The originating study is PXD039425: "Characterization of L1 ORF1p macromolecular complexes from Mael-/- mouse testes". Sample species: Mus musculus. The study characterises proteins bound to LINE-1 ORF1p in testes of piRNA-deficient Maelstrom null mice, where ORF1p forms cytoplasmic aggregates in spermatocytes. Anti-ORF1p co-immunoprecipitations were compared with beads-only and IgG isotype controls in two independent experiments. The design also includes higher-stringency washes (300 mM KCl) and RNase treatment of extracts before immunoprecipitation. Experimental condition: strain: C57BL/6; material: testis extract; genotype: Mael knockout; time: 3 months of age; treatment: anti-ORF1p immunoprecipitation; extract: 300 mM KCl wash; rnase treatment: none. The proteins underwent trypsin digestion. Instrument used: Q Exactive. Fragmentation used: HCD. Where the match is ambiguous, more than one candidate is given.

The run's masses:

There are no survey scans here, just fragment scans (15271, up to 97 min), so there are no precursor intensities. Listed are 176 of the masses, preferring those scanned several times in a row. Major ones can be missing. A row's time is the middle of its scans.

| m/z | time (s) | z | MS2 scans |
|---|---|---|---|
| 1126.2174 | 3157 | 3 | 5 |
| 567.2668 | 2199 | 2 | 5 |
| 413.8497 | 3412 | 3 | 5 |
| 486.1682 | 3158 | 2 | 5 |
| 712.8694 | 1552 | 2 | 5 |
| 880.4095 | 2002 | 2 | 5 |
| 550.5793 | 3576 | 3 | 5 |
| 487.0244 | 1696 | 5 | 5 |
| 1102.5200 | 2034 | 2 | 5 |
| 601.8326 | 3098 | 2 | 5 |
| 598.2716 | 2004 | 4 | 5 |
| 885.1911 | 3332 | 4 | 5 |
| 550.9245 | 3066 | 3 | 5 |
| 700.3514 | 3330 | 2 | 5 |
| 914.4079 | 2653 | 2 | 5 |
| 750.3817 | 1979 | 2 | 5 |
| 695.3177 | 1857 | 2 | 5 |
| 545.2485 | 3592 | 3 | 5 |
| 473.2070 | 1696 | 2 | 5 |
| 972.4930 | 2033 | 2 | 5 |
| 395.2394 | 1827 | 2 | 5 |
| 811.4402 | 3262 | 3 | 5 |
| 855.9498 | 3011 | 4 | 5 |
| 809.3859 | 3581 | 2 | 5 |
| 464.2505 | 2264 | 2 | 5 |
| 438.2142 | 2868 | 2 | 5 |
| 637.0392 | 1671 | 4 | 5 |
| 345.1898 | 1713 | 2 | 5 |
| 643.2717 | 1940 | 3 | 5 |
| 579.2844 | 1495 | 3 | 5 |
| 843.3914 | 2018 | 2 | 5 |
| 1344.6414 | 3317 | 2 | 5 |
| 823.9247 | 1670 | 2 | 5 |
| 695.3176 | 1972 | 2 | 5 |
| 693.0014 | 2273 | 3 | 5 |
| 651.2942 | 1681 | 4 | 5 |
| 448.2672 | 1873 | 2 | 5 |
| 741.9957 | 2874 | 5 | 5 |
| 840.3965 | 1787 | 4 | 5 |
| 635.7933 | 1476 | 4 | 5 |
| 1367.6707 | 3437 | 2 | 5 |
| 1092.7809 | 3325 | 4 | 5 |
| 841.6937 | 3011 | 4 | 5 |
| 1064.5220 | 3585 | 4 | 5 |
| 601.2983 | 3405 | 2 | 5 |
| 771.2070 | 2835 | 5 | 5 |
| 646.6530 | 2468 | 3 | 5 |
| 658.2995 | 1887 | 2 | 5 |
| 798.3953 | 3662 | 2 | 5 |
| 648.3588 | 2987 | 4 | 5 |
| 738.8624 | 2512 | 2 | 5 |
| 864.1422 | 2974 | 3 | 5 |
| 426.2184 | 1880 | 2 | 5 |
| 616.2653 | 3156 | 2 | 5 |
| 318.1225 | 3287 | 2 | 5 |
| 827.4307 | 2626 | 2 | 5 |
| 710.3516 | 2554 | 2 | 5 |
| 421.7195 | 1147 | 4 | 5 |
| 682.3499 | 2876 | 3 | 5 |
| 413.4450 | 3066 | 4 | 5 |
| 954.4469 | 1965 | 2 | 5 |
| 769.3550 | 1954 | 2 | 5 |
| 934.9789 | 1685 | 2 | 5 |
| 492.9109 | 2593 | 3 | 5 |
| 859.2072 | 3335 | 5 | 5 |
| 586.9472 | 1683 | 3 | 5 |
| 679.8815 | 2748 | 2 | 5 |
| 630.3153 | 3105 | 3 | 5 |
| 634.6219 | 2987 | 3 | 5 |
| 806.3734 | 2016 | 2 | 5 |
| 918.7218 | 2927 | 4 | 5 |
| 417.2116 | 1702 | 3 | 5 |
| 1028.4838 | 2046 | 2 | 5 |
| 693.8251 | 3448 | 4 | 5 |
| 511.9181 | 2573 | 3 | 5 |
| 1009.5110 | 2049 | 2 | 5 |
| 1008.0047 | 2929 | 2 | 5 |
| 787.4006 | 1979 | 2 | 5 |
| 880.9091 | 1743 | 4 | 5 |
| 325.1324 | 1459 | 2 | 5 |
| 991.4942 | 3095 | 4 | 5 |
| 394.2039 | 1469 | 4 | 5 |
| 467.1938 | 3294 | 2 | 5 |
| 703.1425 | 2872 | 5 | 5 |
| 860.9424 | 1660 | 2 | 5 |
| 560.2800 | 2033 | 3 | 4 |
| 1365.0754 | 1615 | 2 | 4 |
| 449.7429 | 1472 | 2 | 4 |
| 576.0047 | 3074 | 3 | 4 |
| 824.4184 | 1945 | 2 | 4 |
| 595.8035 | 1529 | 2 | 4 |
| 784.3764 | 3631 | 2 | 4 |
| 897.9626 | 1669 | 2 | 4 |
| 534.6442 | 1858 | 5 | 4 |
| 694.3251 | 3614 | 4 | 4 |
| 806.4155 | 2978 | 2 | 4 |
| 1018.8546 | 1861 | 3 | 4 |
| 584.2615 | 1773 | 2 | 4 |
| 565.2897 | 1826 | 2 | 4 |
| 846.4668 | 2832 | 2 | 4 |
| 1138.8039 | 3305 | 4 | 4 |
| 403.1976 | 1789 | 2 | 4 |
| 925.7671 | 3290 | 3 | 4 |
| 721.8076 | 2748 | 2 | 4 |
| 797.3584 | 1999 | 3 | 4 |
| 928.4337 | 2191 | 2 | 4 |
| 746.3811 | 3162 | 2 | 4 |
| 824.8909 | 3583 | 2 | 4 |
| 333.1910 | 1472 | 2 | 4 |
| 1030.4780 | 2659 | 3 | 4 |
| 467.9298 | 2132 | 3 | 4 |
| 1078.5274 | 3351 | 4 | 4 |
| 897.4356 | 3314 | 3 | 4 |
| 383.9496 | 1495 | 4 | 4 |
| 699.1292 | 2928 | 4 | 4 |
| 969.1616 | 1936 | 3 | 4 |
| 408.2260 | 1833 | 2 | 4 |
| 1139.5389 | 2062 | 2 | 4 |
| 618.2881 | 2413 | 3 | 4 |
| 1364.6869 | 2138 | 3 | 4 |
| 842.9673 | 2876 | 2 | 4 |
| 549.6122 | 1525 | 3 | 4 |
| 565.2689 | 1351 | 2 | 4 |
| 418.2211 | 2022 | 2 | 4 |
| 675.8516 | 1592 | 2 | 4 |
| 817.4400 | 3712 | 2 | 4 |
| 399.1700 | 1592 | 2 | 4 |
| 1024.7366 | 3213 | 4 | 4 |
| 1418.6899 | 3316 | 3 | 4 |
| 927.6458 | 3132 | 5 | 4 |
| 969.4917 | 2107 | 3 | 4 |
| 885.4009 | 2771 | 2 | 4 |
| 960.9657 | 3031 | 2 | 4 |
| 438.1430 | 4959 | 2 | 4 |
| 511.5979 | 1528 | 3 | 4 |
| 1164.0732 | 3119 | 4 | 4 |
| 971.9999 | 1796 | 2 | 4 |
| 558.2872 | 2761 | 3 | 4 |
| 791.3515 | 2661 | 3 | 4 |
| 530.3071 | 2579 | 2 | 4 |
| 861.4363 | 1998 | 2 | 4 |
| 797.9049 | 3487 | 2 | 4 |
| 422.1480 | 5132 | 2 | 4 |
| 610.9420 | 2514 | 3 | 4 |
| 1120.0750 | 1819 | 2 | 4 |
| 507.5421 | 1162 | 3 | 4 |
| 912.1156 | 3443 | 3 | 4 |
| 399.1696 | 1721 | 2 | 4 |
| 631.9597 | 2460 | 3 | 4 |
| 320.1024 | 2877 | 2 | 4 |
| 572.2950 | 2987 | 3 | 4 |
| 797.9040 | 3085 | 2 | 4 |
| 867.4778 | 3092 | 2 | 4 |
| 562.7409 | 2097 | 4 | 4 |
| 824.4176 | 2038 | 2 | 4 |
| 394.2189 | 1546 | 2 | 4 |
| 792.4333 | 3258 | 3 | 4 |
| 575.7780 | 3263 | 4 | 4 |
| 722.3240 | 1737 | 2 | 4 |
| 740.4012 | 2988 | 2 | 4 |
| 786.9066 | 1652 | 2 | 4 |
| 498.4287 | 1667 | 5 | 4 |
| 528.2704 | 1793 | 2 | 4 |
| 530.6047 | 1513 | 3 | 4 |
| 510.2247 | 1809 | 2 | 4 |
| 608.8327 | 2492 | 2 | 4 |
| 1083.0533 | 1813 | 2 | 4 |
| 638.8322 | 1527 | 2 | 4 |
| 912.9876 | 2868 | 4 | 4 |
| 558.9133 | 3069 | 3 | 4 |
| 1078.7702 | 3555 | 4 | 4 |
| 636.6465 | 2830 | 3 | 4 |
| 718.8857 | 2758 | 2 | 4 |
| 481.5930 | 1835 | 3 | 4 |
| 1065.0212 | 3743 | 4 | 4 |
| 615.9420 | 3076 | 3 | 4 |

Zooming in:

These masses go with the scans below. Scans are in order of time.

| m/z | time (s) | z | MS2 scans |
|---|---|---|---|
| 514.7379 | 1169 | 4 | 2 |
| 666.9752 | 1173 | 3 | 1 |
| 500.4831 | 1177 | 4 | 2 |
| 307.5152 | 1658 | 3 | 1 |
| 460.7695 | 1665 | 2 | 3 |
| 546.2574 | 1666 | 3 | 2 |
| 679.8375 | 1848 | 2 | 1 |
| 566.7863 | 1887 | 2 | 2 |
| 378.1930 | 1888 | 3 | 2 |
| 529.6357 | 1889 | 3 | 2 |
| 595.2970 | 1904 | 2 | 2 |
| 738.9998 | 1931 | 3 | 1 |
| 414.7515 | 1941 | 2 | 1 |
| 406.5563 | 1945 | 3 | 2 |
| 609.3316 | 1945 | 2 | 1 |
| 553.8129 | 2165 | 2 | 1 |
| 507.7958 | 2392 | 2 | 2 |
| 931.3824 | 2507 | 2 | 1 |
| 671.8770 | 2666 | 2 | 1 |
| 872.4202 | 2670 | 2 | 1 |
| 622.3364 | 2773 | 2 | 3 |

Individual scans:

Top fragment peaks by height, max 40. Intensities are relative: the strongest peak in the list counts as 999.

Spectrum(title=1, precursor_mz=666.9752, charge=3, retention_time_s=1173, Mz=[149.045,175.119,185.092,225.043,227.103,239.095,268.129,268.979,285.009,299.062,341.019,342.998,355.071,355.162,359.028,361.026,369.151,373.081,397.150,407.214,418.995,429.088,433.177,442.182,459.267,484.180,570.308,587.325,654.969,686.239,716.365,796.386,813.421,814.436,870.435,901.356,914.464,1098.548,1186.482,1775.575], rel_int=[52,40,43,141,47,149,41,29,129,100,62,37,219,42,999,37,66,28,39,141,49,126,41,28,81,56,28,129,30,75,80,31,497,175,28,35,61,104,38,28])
Explained peaks: {"813.421": "y(7)", "407.214": "y(7)++", "587.325": "y(5)", "1098.548": "y(10)", "459.267": "y(4)", "716.365": "y(6)", "686.239": "b(7)", "369.151": "a(4)", "914.464": "y(8)", "484.180": "b(5)", "355.162": "internal-PEQ", "175.119": "y(1)", "397.150": "b(4)", "1186.482": "b(12)", "901.356": "b(9)", "796.386": "y(7)-NH3", "570.308": "y(5)-NH3", "442.182": "b(9)-H2O++", "870.435": "y(16)++"}
ID: GSDHSSDKSPSTPEQGVQR (0.99)

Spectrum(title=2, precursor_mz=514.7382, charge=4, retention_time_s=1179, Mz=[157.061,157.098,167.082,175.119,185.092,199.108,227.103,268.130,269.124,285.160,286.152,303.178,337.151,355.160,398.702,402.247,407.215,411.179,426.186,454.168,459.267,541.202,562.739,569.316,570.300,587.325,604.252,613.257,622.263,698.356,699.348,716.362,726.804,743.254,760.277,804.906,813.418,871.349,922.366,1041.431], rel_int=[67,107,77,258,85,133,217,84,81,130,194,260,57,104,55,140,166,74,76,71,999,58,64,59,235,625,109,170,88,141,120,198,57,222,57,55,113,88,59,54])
Relative to scan 1, this peptide measures about 57.02 Da heavier. The peaks in common include that scan's y(1), y(4), y(5), y(6), y(7) and y(7)++. Moved by the same mass: that scan's b(4) to 454.168, b(5) to 541.202, b(7) to 743.254.
Explained peaks: {"459.267": "y(4)", "587.325": "y(5)", "303.178": "y(2)", "175.119": "y(1)", "570.300": "y(5)-NH3", "743.254": "b(7)", "227.103": "internal-PE", "716.362": "y(6)", "286.152": "y(2)-NH3", "613.257": "b(12)-H2O++", "407.215": "y(7)++", "698.356": "y(6)-H2O", "402.247": "y(3)", "199.108": "internal-TP", "699.348": "y(6)-NH3", "813.418": "y(7)", "157.098": "internal-GV", "355.160": "internal-PEQ", "622.263": "b(12)++", "871.349": "b(8)", "185.092": "internal-SP", "167.082": "internal-SP-H2O", "454.168": "b(4)", "562.739": "b(11)-H2O++", "541.202": "b(5)", "337.151": "internal-PEQ-H2O", "726.804": "b(14)-NH3++", "398.702": "y(7)-NH3++"}
ID: [Carbamidomethyl]-GSDHSSDKSPSTPEQGVQR (0.70) / something else (0.30)

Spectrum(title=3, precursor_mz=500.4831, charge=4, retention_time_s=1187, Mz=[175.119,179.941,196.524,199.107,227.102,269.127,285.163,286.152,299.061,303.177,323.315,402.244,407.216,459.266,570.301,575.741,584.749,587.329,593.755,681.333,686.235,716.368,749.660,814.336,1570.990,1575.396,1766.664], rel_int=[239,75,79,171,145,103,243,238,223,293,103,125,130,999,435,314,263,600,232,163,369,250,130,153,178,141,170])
The same neutral mass as scan 1, in a different charge state and at about the same time. Recurring here: scan 1's b(7), y(1), y(4), y(5), y(6) and y(7)++.
Explained peaks: {"459.266": "y(4)", "587.329": "y(5)", "570.301": "y(5)-NH3", "686.235": "b(7)", "303.177": "y(2)", "584.749": "b(12)-H2O++", "716.368": "y(6)", "175.119": "y(1)", "286.152": "y(2)-NH3", "593.755": "b(12)++", "199.107": "internal-TP", "814.336": "b(8)", "227.102": "internal-PE", "407.216": "y(7)++", "402.244": "y(3)"}
ID: GSDHSSDKSPSTPEQGVQR (0.99)

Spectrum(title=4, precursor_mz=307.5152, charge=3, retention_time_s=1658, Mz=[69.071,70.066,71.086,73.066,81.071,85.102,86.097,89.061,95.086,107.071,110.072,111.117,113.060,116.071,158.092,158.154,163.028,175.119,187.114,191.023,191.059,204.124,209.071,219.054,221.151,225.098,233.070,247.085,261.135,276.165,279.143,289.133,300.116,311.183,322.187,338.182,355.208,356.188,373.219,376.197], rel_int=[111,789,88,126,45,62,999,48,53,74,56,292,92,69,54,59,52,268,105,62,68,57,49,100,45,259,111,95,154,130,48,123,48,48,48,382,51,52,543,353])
Explained peaks: {"86.097": "imm(L/I)", "70.066": "imm(P)", "373.219": "y(3)", "338.182": "b(3)", "175.119": "y(1)", "225.098": "b(2)", "276.165": "y(2)", "187.114": "y(3)++", "110.072": "imm(H)", "158.092": "y(1)-NH3", "355.208": "y(3)-H2O"}
ID: SHIPLPTR (0.95)

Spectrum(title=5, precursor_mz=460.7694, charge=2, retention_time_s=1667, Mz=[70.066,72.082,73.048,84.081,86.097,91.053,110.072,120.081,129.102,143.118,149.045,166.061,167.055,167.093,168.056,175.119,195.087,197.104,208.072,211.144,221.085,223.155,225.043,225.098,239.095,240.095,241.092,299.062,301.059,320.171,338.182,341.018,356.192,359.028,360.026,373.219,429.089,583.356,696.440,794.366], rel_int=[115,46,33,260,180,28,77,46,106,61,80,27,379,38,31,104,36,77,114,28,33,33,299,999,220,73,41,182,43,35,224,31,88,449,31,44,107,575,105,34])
The same neutral mass as scan 4, in a different charge state and at about the same time. The peaks in common include scan 4's b(2), b(3), y(1) and y(3).
Explained peaks: {"225.098": "b(2)", "583.356": "y(5)", "338.182": "b(3)", "86.097": "imm(L/I)", "70.066": "imm(P)", "696.440": "y(6)", "175.119": "y(1)", "356.192": "y(3)-NH3", "197.104": "a(2)", "110.072": "imm(H)", "373.219": "y(3)", "320.171": "b(3)-H2O", "211.144": "internal-IP"}
ID: SHIPLPTR (0.95)

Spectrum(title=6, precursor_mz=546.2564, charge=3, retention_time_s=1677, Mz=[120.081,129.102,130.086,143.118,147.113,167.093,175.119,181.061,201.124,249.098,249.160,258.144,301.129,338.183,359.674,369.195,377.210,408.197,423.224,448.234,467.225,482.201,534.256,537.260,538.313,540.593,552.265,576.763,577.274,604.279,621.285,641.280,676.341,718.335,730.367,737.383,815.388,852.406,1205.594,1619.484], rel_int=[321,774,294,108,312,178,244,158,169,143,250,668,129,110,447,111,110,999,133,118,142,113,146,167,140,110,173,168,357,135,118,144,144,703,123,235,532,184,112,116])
Explained peaks: {"129.102": "y(1)-H2O", "258.144": "y(2)-H2O", "120.081": "imm(F)", "147.113": "y(1)", "130.086": "y(1)-NH3", "737.383": "y(6)", "852.406": "y(7)", "552.265": "y(4)", "576.763": "y(9)++", "534.256": "y(4)-H2O", "641.280": "y(10)++", "467.225": "b(4)-H2O", "604.279": "b(5)-H2O", "423.224": "y(3)", "369.195": "y(6)++", "338.183": "b(3)-H2O"}
ID: QNLEHYN[Deamidated]GKEFEK (0.99)

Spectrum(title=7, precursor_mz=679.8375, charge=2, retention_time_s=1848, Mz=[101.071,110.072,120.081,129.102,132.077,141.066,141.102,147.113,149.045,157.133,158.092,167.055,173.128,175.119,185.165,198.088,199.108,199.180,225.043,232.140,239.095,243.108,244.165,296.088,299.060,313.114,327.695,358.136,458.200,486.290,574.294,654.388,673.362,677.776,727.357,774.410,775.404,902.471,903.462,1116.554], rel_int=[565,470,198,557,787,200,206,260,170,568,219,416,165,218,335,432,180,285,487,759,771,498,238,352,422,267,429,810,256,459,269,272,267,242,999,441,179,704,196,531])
Explained peaks: {"358.136": "b(3)", "232.140": "y(2)", "902.471": "y(8)", "101.071": "imm(Q)", "1116.554": "y(10)", "243.108": "b(2)", "774.410": "y(7)", "574.294": "y(5)", "673.362": "y(6)", "158.092": "y(1)-NH3", "175.119": "y(1)"}
ID: [Carbamidomethyl]-GQDVQTVNIDGR (0.70) / something else (0.30)

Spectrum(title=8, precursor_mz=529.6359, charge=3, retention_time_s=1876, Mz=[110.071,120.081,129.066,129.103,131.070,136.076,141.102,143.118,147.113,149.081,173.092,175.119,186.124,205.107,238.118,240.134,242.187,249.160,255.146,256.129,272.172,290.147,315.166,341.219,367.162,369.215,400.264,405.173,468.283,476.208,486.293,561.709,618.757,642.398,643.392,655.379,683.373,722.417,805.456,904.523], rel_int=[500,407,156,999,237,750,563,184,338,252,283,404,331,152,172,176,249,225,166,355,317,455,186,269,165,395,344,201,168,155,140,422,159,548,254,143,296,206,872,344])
Explained peaks: {"805.456": "y(6)", "136.076": "imm(Y)", "642.398": "y(5)", "175.119": "y(1)", "369.215": "internal-PGTL", "256.129": "internal-PGT", "400.264": "y(3)", "904.523": "y(7)", "186.124": "b(1)", "272.172": "y(2)", "683.373": "b(6)", "149.081": "b(2)-H2O++", "315.166": "b(2)", "238.118": "internal-PGT-H2O", "468.283": "internal-IEKP", "255.146": "y(2)-NH3", "655.379": "a(6)"}
ID: [Carbamidomethyl]-KEPGTLVYIEKPR (0.50) / KE[Carbamidomethyl]PGTLVYIEKPR (0.20) / K[Carbamidomethyl]EPGTLVYIEKPR (0.15) / something else (0.15)
The fragments leave the site open.

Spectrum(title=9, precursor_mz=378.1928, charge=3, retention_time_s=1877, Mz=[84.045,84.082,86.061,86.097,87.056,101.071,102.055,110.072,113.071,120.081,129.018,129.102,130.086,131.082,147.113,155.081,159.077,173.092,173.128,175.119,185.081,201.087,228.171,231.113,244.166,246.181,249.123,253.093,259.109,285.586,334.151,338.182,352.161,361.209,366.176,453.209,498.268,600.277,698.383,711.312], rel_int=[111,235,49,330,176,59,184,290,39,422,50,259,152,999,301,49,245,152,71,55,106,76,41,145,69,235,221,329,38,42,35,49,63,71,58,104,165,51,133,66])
Explained peaks: {"131.082": "a(2)", "120.081": "imm(F)", "86.097": "imm(L/I)", "253.093": "internal-HD", "147.113": "y(1)", "110.072": "imm(H)", "129.102": "y(1)-H2O", "159.077": "b(2)", "84.082": "imm(K-NH3)", "246.181": "y(2)", "102.055": "imm(E)", "498.268": "y(4)", "173.092": "internal-AE-CO", "130.086": "y(1)-NH3", "698.383": "y(6)", "84.045": "imm(E-H2O)", "453.209": "internal-SIHD", "201.087": "internal-AE", "361.209": "y(3)", "352.161": "internal-HDV", "366.176": "internal-IHD", "338.182": "internal-SIH", "228.171": "y(2)-H2O"}
ID: SAEFSIHDVK (0.99)

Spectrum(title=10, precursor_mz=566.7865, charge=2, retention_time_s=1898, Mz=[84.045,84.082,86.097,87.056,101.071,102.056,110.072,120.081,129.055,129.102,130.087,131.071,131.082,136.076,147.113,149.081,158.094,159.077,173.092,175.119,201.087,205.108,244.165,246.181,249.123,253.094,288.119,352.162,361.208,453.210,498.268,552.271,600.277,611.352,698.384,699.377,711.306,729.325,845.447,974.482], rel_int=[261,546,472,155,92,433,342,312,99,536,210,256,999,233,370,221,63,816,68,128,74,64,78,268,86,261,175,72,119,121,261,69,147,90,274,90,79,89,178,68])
Same neutral mass as scan 9, in a different charge state and at about the same time. The peaks in common include scan 9's b(2), y(1), y(2), y(3), y(4) and y(6).
Explained peaks: {"131.082": "a(2)", "159.077": "b(2)", "84.082": "imm(K-NH3)", "129.102": "y(1)-H2O", "86.097": "imm(L/I)", "102.056": "imm(E)", "147.113": "y(1)", "110.072": "imm(H)", "120.081": "imm(F)", "698.384": "y(6)", "246.181": "y(2)", "253.094": "internal-HD", "84.045": "imm(E-H2O)", "498.268": "y(4)", "130.087": "y(1)-NH3", "845.447": "y(7)", "288.119": "b(3)", "453.210": "internal-SIHD", "361.208": "y(3)", "611.352": "y(5)", "201.087": "internal-AE", "352.162": "internal-HDV", "173.092": "internal-AE-CO"}
ID: SAEFSIHDVK (0.99)

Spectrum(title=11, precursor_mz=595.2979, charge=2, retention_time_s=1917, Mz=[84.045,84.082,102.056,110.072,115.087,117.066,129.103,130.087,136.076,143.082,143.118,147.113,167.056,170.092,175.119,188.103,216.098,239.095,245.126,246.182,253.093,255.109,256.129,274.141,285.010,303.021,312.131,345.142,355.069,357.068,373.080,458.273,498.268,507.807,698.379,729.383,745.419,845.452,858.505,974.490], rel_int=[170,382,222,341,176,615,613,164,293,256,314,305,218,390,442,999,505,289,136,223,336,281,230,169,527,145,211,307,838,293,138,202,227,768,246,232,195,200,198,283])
Relative to scan 10, this peptide measures about 57.02 Da heavier. The peaks in common include scan 10's y(1), y(2), y(4), y(6) and y(7). Moved by the same mass: scan 10's b(2) to 216.098, b(3) to 345.142.
Explained peaks: {"188.103": "a(2)", "117.066": "a(1)", "129.103": "y(1)-H2O", "216.098": "b(2)", "84.082": "imm(K-NH3)", "110.072": "imm(H)", "345.142": "b(3)", "147.113": "y(1)", "974.490": "y(8)", "698.379": "y(6)", "498.268": "y(4)", "246.182": "y(2)", "102.056": "imm(E)", "845.452": "y(7)", "84.045": "imm(E-H2O)", "130.087": "y(1)-NH3"}
ID: [Carbamidomethyl]-SAEFSIHDVK (0.55) / something else (0.45)

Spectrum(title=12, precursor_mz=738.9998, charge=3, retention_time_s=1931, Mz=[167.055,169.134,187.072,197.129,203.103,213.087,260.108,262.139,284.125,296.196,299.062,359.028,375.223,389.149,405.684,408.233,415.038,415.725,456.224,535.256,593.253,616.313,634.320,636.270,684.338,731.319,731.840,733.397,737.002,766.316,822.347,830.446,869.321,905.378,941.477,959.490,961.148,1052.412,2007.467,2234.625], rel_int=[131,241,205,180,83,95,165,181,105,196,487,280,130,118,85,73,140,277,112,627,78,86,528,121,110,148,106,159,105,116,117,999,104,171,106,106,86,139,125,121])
Explained peaks: {"830.446": "y(7)", "535.256": "y(4)", "634.320": "y(5)", "415.725": "y(7)++", "169.134": "internal-PV-CO", "187.072": "internal-EG", "296.196": "internal-PVV", "262.139": "y(2)", "197.129": "internal-PV", "260.108": "internal-VC[Carbamidomethyl]", "733.397": "y(6)", "375.223": "y(3)", "636.270": "b(6)-H2O", "389.149": "internal-C[Carbamidomethyl]LD", "822.347": "b(8)-H2O", "456.224": "internal-PVVC[Carbamidomethyl]", "684.338": "internal-PVVC[Carbamidomethyl]LD", "941.477": "y(8)-H2O", "959.490": "y(8)", "284.125": "b(3)-H2O", "213.087": "b(2)-H2O", "616.313": "y(5)-H2O", "203.103": "a(2)"}
ID: ETASQHEGTEGEEPVVC[Carbamidomethyl]LDK (0.90)

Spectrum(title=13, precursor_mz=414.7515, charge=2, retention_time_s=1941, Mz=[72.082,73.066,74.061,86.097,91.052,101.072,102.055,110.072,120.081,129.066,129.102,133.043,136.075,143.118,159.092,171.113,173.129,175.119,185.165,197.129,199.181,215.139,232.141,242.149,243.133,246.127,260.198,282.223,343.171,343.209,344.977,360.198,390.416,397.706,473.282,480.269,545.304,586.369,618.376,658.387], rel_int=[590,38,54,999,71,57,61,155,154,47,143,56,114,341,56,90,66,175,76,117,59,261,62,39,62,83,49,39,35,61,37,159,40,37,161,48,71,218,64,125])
Explained peaks: {"86.097": "imm(L/I)", "215.139": "a(2)", "586.369": "y(5)", "175.119": "y(1)", "473.282": "y(4)", "360.198": "y(3)", "232.141": "y(2)", "243.133": "b(2)", "102.055": "a(1)", "101.072": "imm(Q)", "242.149": "internal-LQ", "343.171": "y(3)-NH3"}
ID: EILLQGR (0.98)

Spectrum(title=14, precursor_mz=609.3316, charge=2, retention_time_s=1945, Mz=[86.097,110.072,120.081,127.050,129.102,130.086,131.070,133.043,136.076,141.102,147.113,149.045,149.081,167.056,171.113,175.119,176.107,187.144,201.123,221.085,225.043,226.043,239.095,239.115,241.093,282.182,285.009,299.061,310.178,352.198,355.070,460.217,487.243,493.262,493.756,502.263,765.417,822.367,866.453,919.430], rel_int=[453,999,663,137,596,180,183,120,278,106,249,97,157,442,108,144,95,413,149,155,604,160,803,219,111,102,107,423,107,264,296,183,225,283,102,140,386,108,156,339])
Explained peaks: {"110.072": "imm(H)", "129.102": "y(1)-H2O", "86.097": "imm(L/I)", "187.144": "a(2)", "765.417": "y(7)", "493.262": "y(9)-H2O++", "136.076": "imm(Y)", "352.198": "b(3)", "147.113": "y(1)", "130.086": "y(1)-NH3", "866.453": "y(8)", "502.263": "y(9)++", "310.178": "y(2)", "493.756": "y(9)-NH3++"}
ID: TIHTPSLASYK (0.99)

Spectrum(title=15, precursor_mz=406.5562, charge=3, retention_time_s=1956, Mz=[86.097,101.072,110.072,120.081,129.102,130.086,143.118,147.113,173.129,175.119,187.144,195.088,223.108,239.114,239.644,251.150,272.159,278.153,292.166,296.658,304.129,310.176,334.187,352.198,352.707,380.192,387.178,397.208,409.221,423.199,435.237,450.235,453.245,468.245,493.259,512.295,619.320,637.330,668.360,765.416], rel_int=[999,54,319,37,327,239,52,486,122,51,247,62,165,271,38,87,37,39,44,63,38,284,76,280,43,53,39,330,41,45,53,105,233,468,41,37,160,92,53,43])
Same neutral mass as scan 14, at another charge and at about the same time. The peaks in common include scan 14's b(3), y(1), y(2) and y(7).
Explained peaks: {"86.097": "imm(L/I)", "147.113": "y(1)", "468.245": "y(4)", "397.208": "y(3)", "129.102": "y(1)-H2O", "110.072": "imm(H)", "310.176": "y(2)", "352.198": "b(3)", "239.114": "internal-HT", "187.144": "a(2)", "130.086": "y(1)-NH3", "453.245": "b(4)", "619.320": "b(6)-H2O", "450.235": "y(4)-H2O", "637.330": "b(6)", "251.150": "internal-IH", "334.187": "b(3)-H2O", "435.237": "b(4)-H2O", "668.360": "y(6)", "423.199": "internal-HTPS", "292.166": "y(2)-H2O", "765.416": "y(7)", "493.259": "y(9)-H2O++", "272.159": "internal-SLA"}
ID: TIHTPSLASYK (0.98)

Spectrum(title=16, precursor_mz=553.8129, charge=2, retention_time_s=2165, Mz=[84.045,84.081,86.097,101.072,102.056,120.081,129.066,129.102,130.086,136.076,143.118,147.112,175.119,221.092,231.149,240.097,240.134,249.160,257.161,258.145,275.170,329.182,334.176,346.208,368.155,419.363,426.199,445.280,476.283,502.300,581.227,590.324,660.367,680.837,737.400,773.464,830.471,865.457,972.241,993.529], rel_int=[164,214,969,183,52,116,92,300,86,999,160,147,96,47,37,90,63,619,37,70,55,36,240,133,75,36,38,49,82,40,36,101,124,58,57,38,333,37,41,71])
Explained peaks: {"136.076": "imm(Y)", "86.097": "imm(L/I)", "249.160": "a(2)", "830.471": "y(9)", "129.102": "y(1)-H2O", "334.176": "b(3)", "84.081": "imm(K-NH3)", "101.072": "imm(Q)", "84.045": "imm(Q-NH3)", "147.112": "y(1)", "346.208": "y(3)", "660.367": "y(7)", "130.086": "y(1)-NH3", "993.529": "y(10)", "258.145": "y(2)-NH3", "275.170": "y(2)", "445.280": "y(4)", "221.092": "internal-YG", "502.300": "y(5)", "773.464": "y(8)", "257.161": "y(2)-H2O", "329.182": "y(3)-NH3"}
ID: LYGLGTGVAQK (0.99)

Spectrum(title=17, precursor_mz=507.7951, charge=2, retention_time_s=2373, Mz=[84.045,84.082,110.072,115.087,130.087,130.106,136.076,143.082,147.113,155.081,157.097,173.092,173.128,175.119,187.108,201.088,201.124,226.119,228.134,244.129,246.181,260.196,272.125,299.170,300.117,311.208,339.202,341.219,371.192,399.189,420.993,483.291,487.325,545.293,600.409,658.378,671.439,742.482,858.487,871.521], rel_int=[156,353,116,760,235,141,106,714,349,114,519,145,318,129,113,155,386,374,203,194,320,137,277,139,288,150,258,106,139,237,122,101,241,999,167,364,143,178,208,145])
Explained peaks: {"545.293": "y(5)", "157.097": "b(2)", "226.119": "b(3)-H2O", "658.378": "y(6)", "84.082": "imm(K-NH3)", "147.113": "y(1)", "246.181": "y(2)", "300.117": "internal-PSD", "339.202": "b(4)-H2O", "399.189": "internal-PSDV", "130.087": "y(1)-NH3", "858.487": "y(8)", "244.129": "b(3)"}
ID: GVSLLPSDVK (0.99)
Probable co-eluting peptide: AAEAAINILK, charge 2, m/z 507.30; its peaks: b(2) 143.082, y(2) 260.196, b(3) 272.125, y(4) 487.325, y(5) 600.409, y(7) 742.482, y(8) 871.521

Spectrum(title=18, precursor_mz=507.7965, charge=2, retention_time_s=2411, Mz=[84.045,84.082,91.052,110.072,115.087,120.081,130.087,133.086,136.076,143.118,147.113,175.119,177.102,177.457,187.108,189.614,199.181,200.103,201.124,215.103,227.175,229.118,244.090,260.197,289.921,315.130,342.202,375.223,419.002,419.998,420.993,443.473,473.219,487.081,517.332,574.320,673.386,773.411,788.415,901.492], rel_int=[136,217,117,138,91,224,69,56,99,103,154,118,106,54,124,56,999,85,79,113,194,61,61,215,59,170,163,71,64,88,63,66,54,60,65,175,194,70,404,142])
Explained peaks: {"199.181": "a(2)", "788.415": "y(7)", "84.082": "imm(K-NH3)", "260.197": "y(2)", "227.175": "b(2)", "673.386": "y(6)", "574.320": "y(5)", "315.130": "internal-AQD", "342.202": "b(3)", "147.113": "y(1)", "901.492": "y(8)", "84.045": "imm(Q-NH3)", "187.108": "internal-DV-CO", "215.103": "internal-DV", "200.103": "internal-AQ", "201.124": "internal-LD-CO", "375.223": "y(3)", "130.087": "y(1)-NH3", "229.118": "internal-LD"}
ID: ILDVAQDLK (0.99)

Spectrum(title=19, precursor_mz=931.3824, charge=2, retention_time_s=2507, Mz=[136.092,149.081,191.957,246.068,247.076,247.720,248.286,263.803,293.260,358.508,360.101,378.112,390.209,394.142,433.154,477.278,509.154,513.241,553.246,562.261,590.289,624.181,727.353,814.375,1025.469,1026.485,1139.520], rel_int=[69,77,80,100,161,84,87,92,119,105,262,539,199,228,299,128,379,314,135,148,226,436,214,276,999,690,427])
Explained peaks: {"1025.469": "y(9)", "378.112": "b(3)", "624.181": "b(5)", "1139.520": "y(10)", "509.154": "b(4)", "513.241": "y(9)++", "814.375": "y(7)", "360.101": "b(3)-H2O", "394.142": "internal-FMD", "590.289": "y(5)", "727.353": "y(6)", "390.209": "y(3)", "247.076": "internal-MD"}
ID: C[Pyro-carbamidomethyl]SFMDVNPNSHAEQSR (0.70) / something else (0.30)

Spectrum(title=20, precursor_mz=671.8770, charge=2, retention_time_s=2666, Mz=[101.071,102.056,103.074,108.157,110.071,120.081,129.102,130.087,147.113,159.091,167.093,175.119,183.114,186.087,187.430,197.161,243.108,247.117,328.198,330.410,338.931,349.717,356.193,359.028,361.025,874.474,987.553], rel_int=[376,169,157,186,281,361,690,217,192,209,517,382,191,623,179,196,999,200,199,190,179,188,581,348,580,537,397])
Explained peaks: {"243.108": "b(3)", "186.087": "b(2)", "356.193": "b(4)", "874.474": "y(9)", "987.553": "y(10)", "175.119": "y(1)", "101.071": "a(1)", "328.198": "a(4)"}
ID: [Carbamidomethyl]-AGGLLGTGSGLNLR (0.40) / something else (0.60)

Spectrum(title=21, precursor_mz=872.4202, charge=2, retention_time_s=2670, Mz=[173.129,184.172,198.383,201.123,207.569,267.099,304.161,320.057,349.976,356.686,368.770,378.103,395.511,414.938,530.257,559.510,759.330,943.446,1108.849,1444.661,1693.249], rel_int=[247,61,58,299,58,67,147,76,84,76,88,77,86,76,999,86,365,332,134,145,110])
Explained peaks: {"530.257": "y(4)", "759.330": "y(7)", "943.446": "y(9)", "201.123": "b(2)", "173.129": "a(2)", "304.161": "y(2)", "1444.661": "y(13)"}
ID: SIVSNNWALGGDPEER (0.90)

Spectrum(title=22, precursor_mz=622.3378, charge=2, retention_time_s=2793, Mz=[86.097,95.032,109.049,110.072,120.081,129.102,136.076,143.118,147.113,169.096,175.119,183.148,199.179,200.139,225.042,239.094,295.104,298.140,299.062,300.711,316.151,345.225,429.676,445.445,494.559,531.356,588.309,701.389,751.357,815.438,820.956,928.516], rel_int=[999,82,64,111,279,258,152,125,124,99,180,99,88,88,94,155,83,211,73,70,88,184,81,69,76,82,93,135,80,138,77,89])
Explained peaks: {"86.097": "imm(L/I)", "298.140": "b(3)-H2O", "345.225": "y(3)", "175.119": "y(1)", "815.438": "y(7)", "701.389": "y(6)", "588.309": "y(5)", "928.516": "y(8)", "316.151": "b(3)"}
ID: DSLINLQN[Deamidated]GIR (0.98)

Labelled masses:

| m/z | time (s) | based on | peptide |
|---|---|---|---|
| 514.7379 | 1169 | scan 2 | [Carbamidomethyl]-GSDHSSDKSPSTPEQGVQR (uncertain) |
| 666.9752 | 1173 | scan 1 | GSDHSSDKSPSTPEQGVQR |
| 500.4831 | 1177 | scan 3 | GSDHSSDKSPSTPEQGVQR |
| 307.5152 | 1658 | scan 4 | SHIPLPTR |
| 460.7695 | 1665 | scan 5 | SHIPLPTR |
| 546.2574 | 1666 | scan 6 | QNLEHYN[Deamidated]GKEFEK |
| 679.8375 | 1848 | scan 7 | [Carbamidomethyl]-GQDVQTVNIDGR (uncertain) |
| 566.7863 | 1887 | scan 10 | SAEFSIHDVK |
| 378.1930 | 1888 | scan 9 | SAEFSIHDVK |
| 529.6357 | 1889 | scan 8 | [Carbamidomethyl]-KEPGTLVYIEKPR (site uncertain) |
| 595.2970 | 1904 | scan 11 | [Carbamidomethyl]-SAEFSIHDVK (uncertain) |
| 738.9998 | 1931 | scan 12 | ETASQHEGTEGEEPVVC[Carbamidomethyl]LDK |
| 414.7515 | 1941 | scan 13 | EILLQGR |
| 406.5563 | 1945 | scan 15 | TIHTPSLASYK |
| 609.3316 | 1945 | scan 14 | TIHTPSLASYK |
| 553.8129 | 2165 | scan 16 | LYGLGTGVAQK |
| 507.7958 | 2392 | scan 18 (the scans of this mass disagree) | ILDVAQDLK |
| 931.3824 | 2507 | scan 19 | C[Pyro-carbamidomethyl]SFMDVNPNSHAEQSR (uncertain) |
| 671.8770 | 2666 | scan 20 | [Carbamidomethyl]-AGGLLGTGSGLNLR (only a guess) |
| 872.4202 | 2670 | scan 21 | SIVSNNWALGGDPEER |
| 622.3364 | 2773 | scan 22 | DSLINLQN[Deamidated]GIR |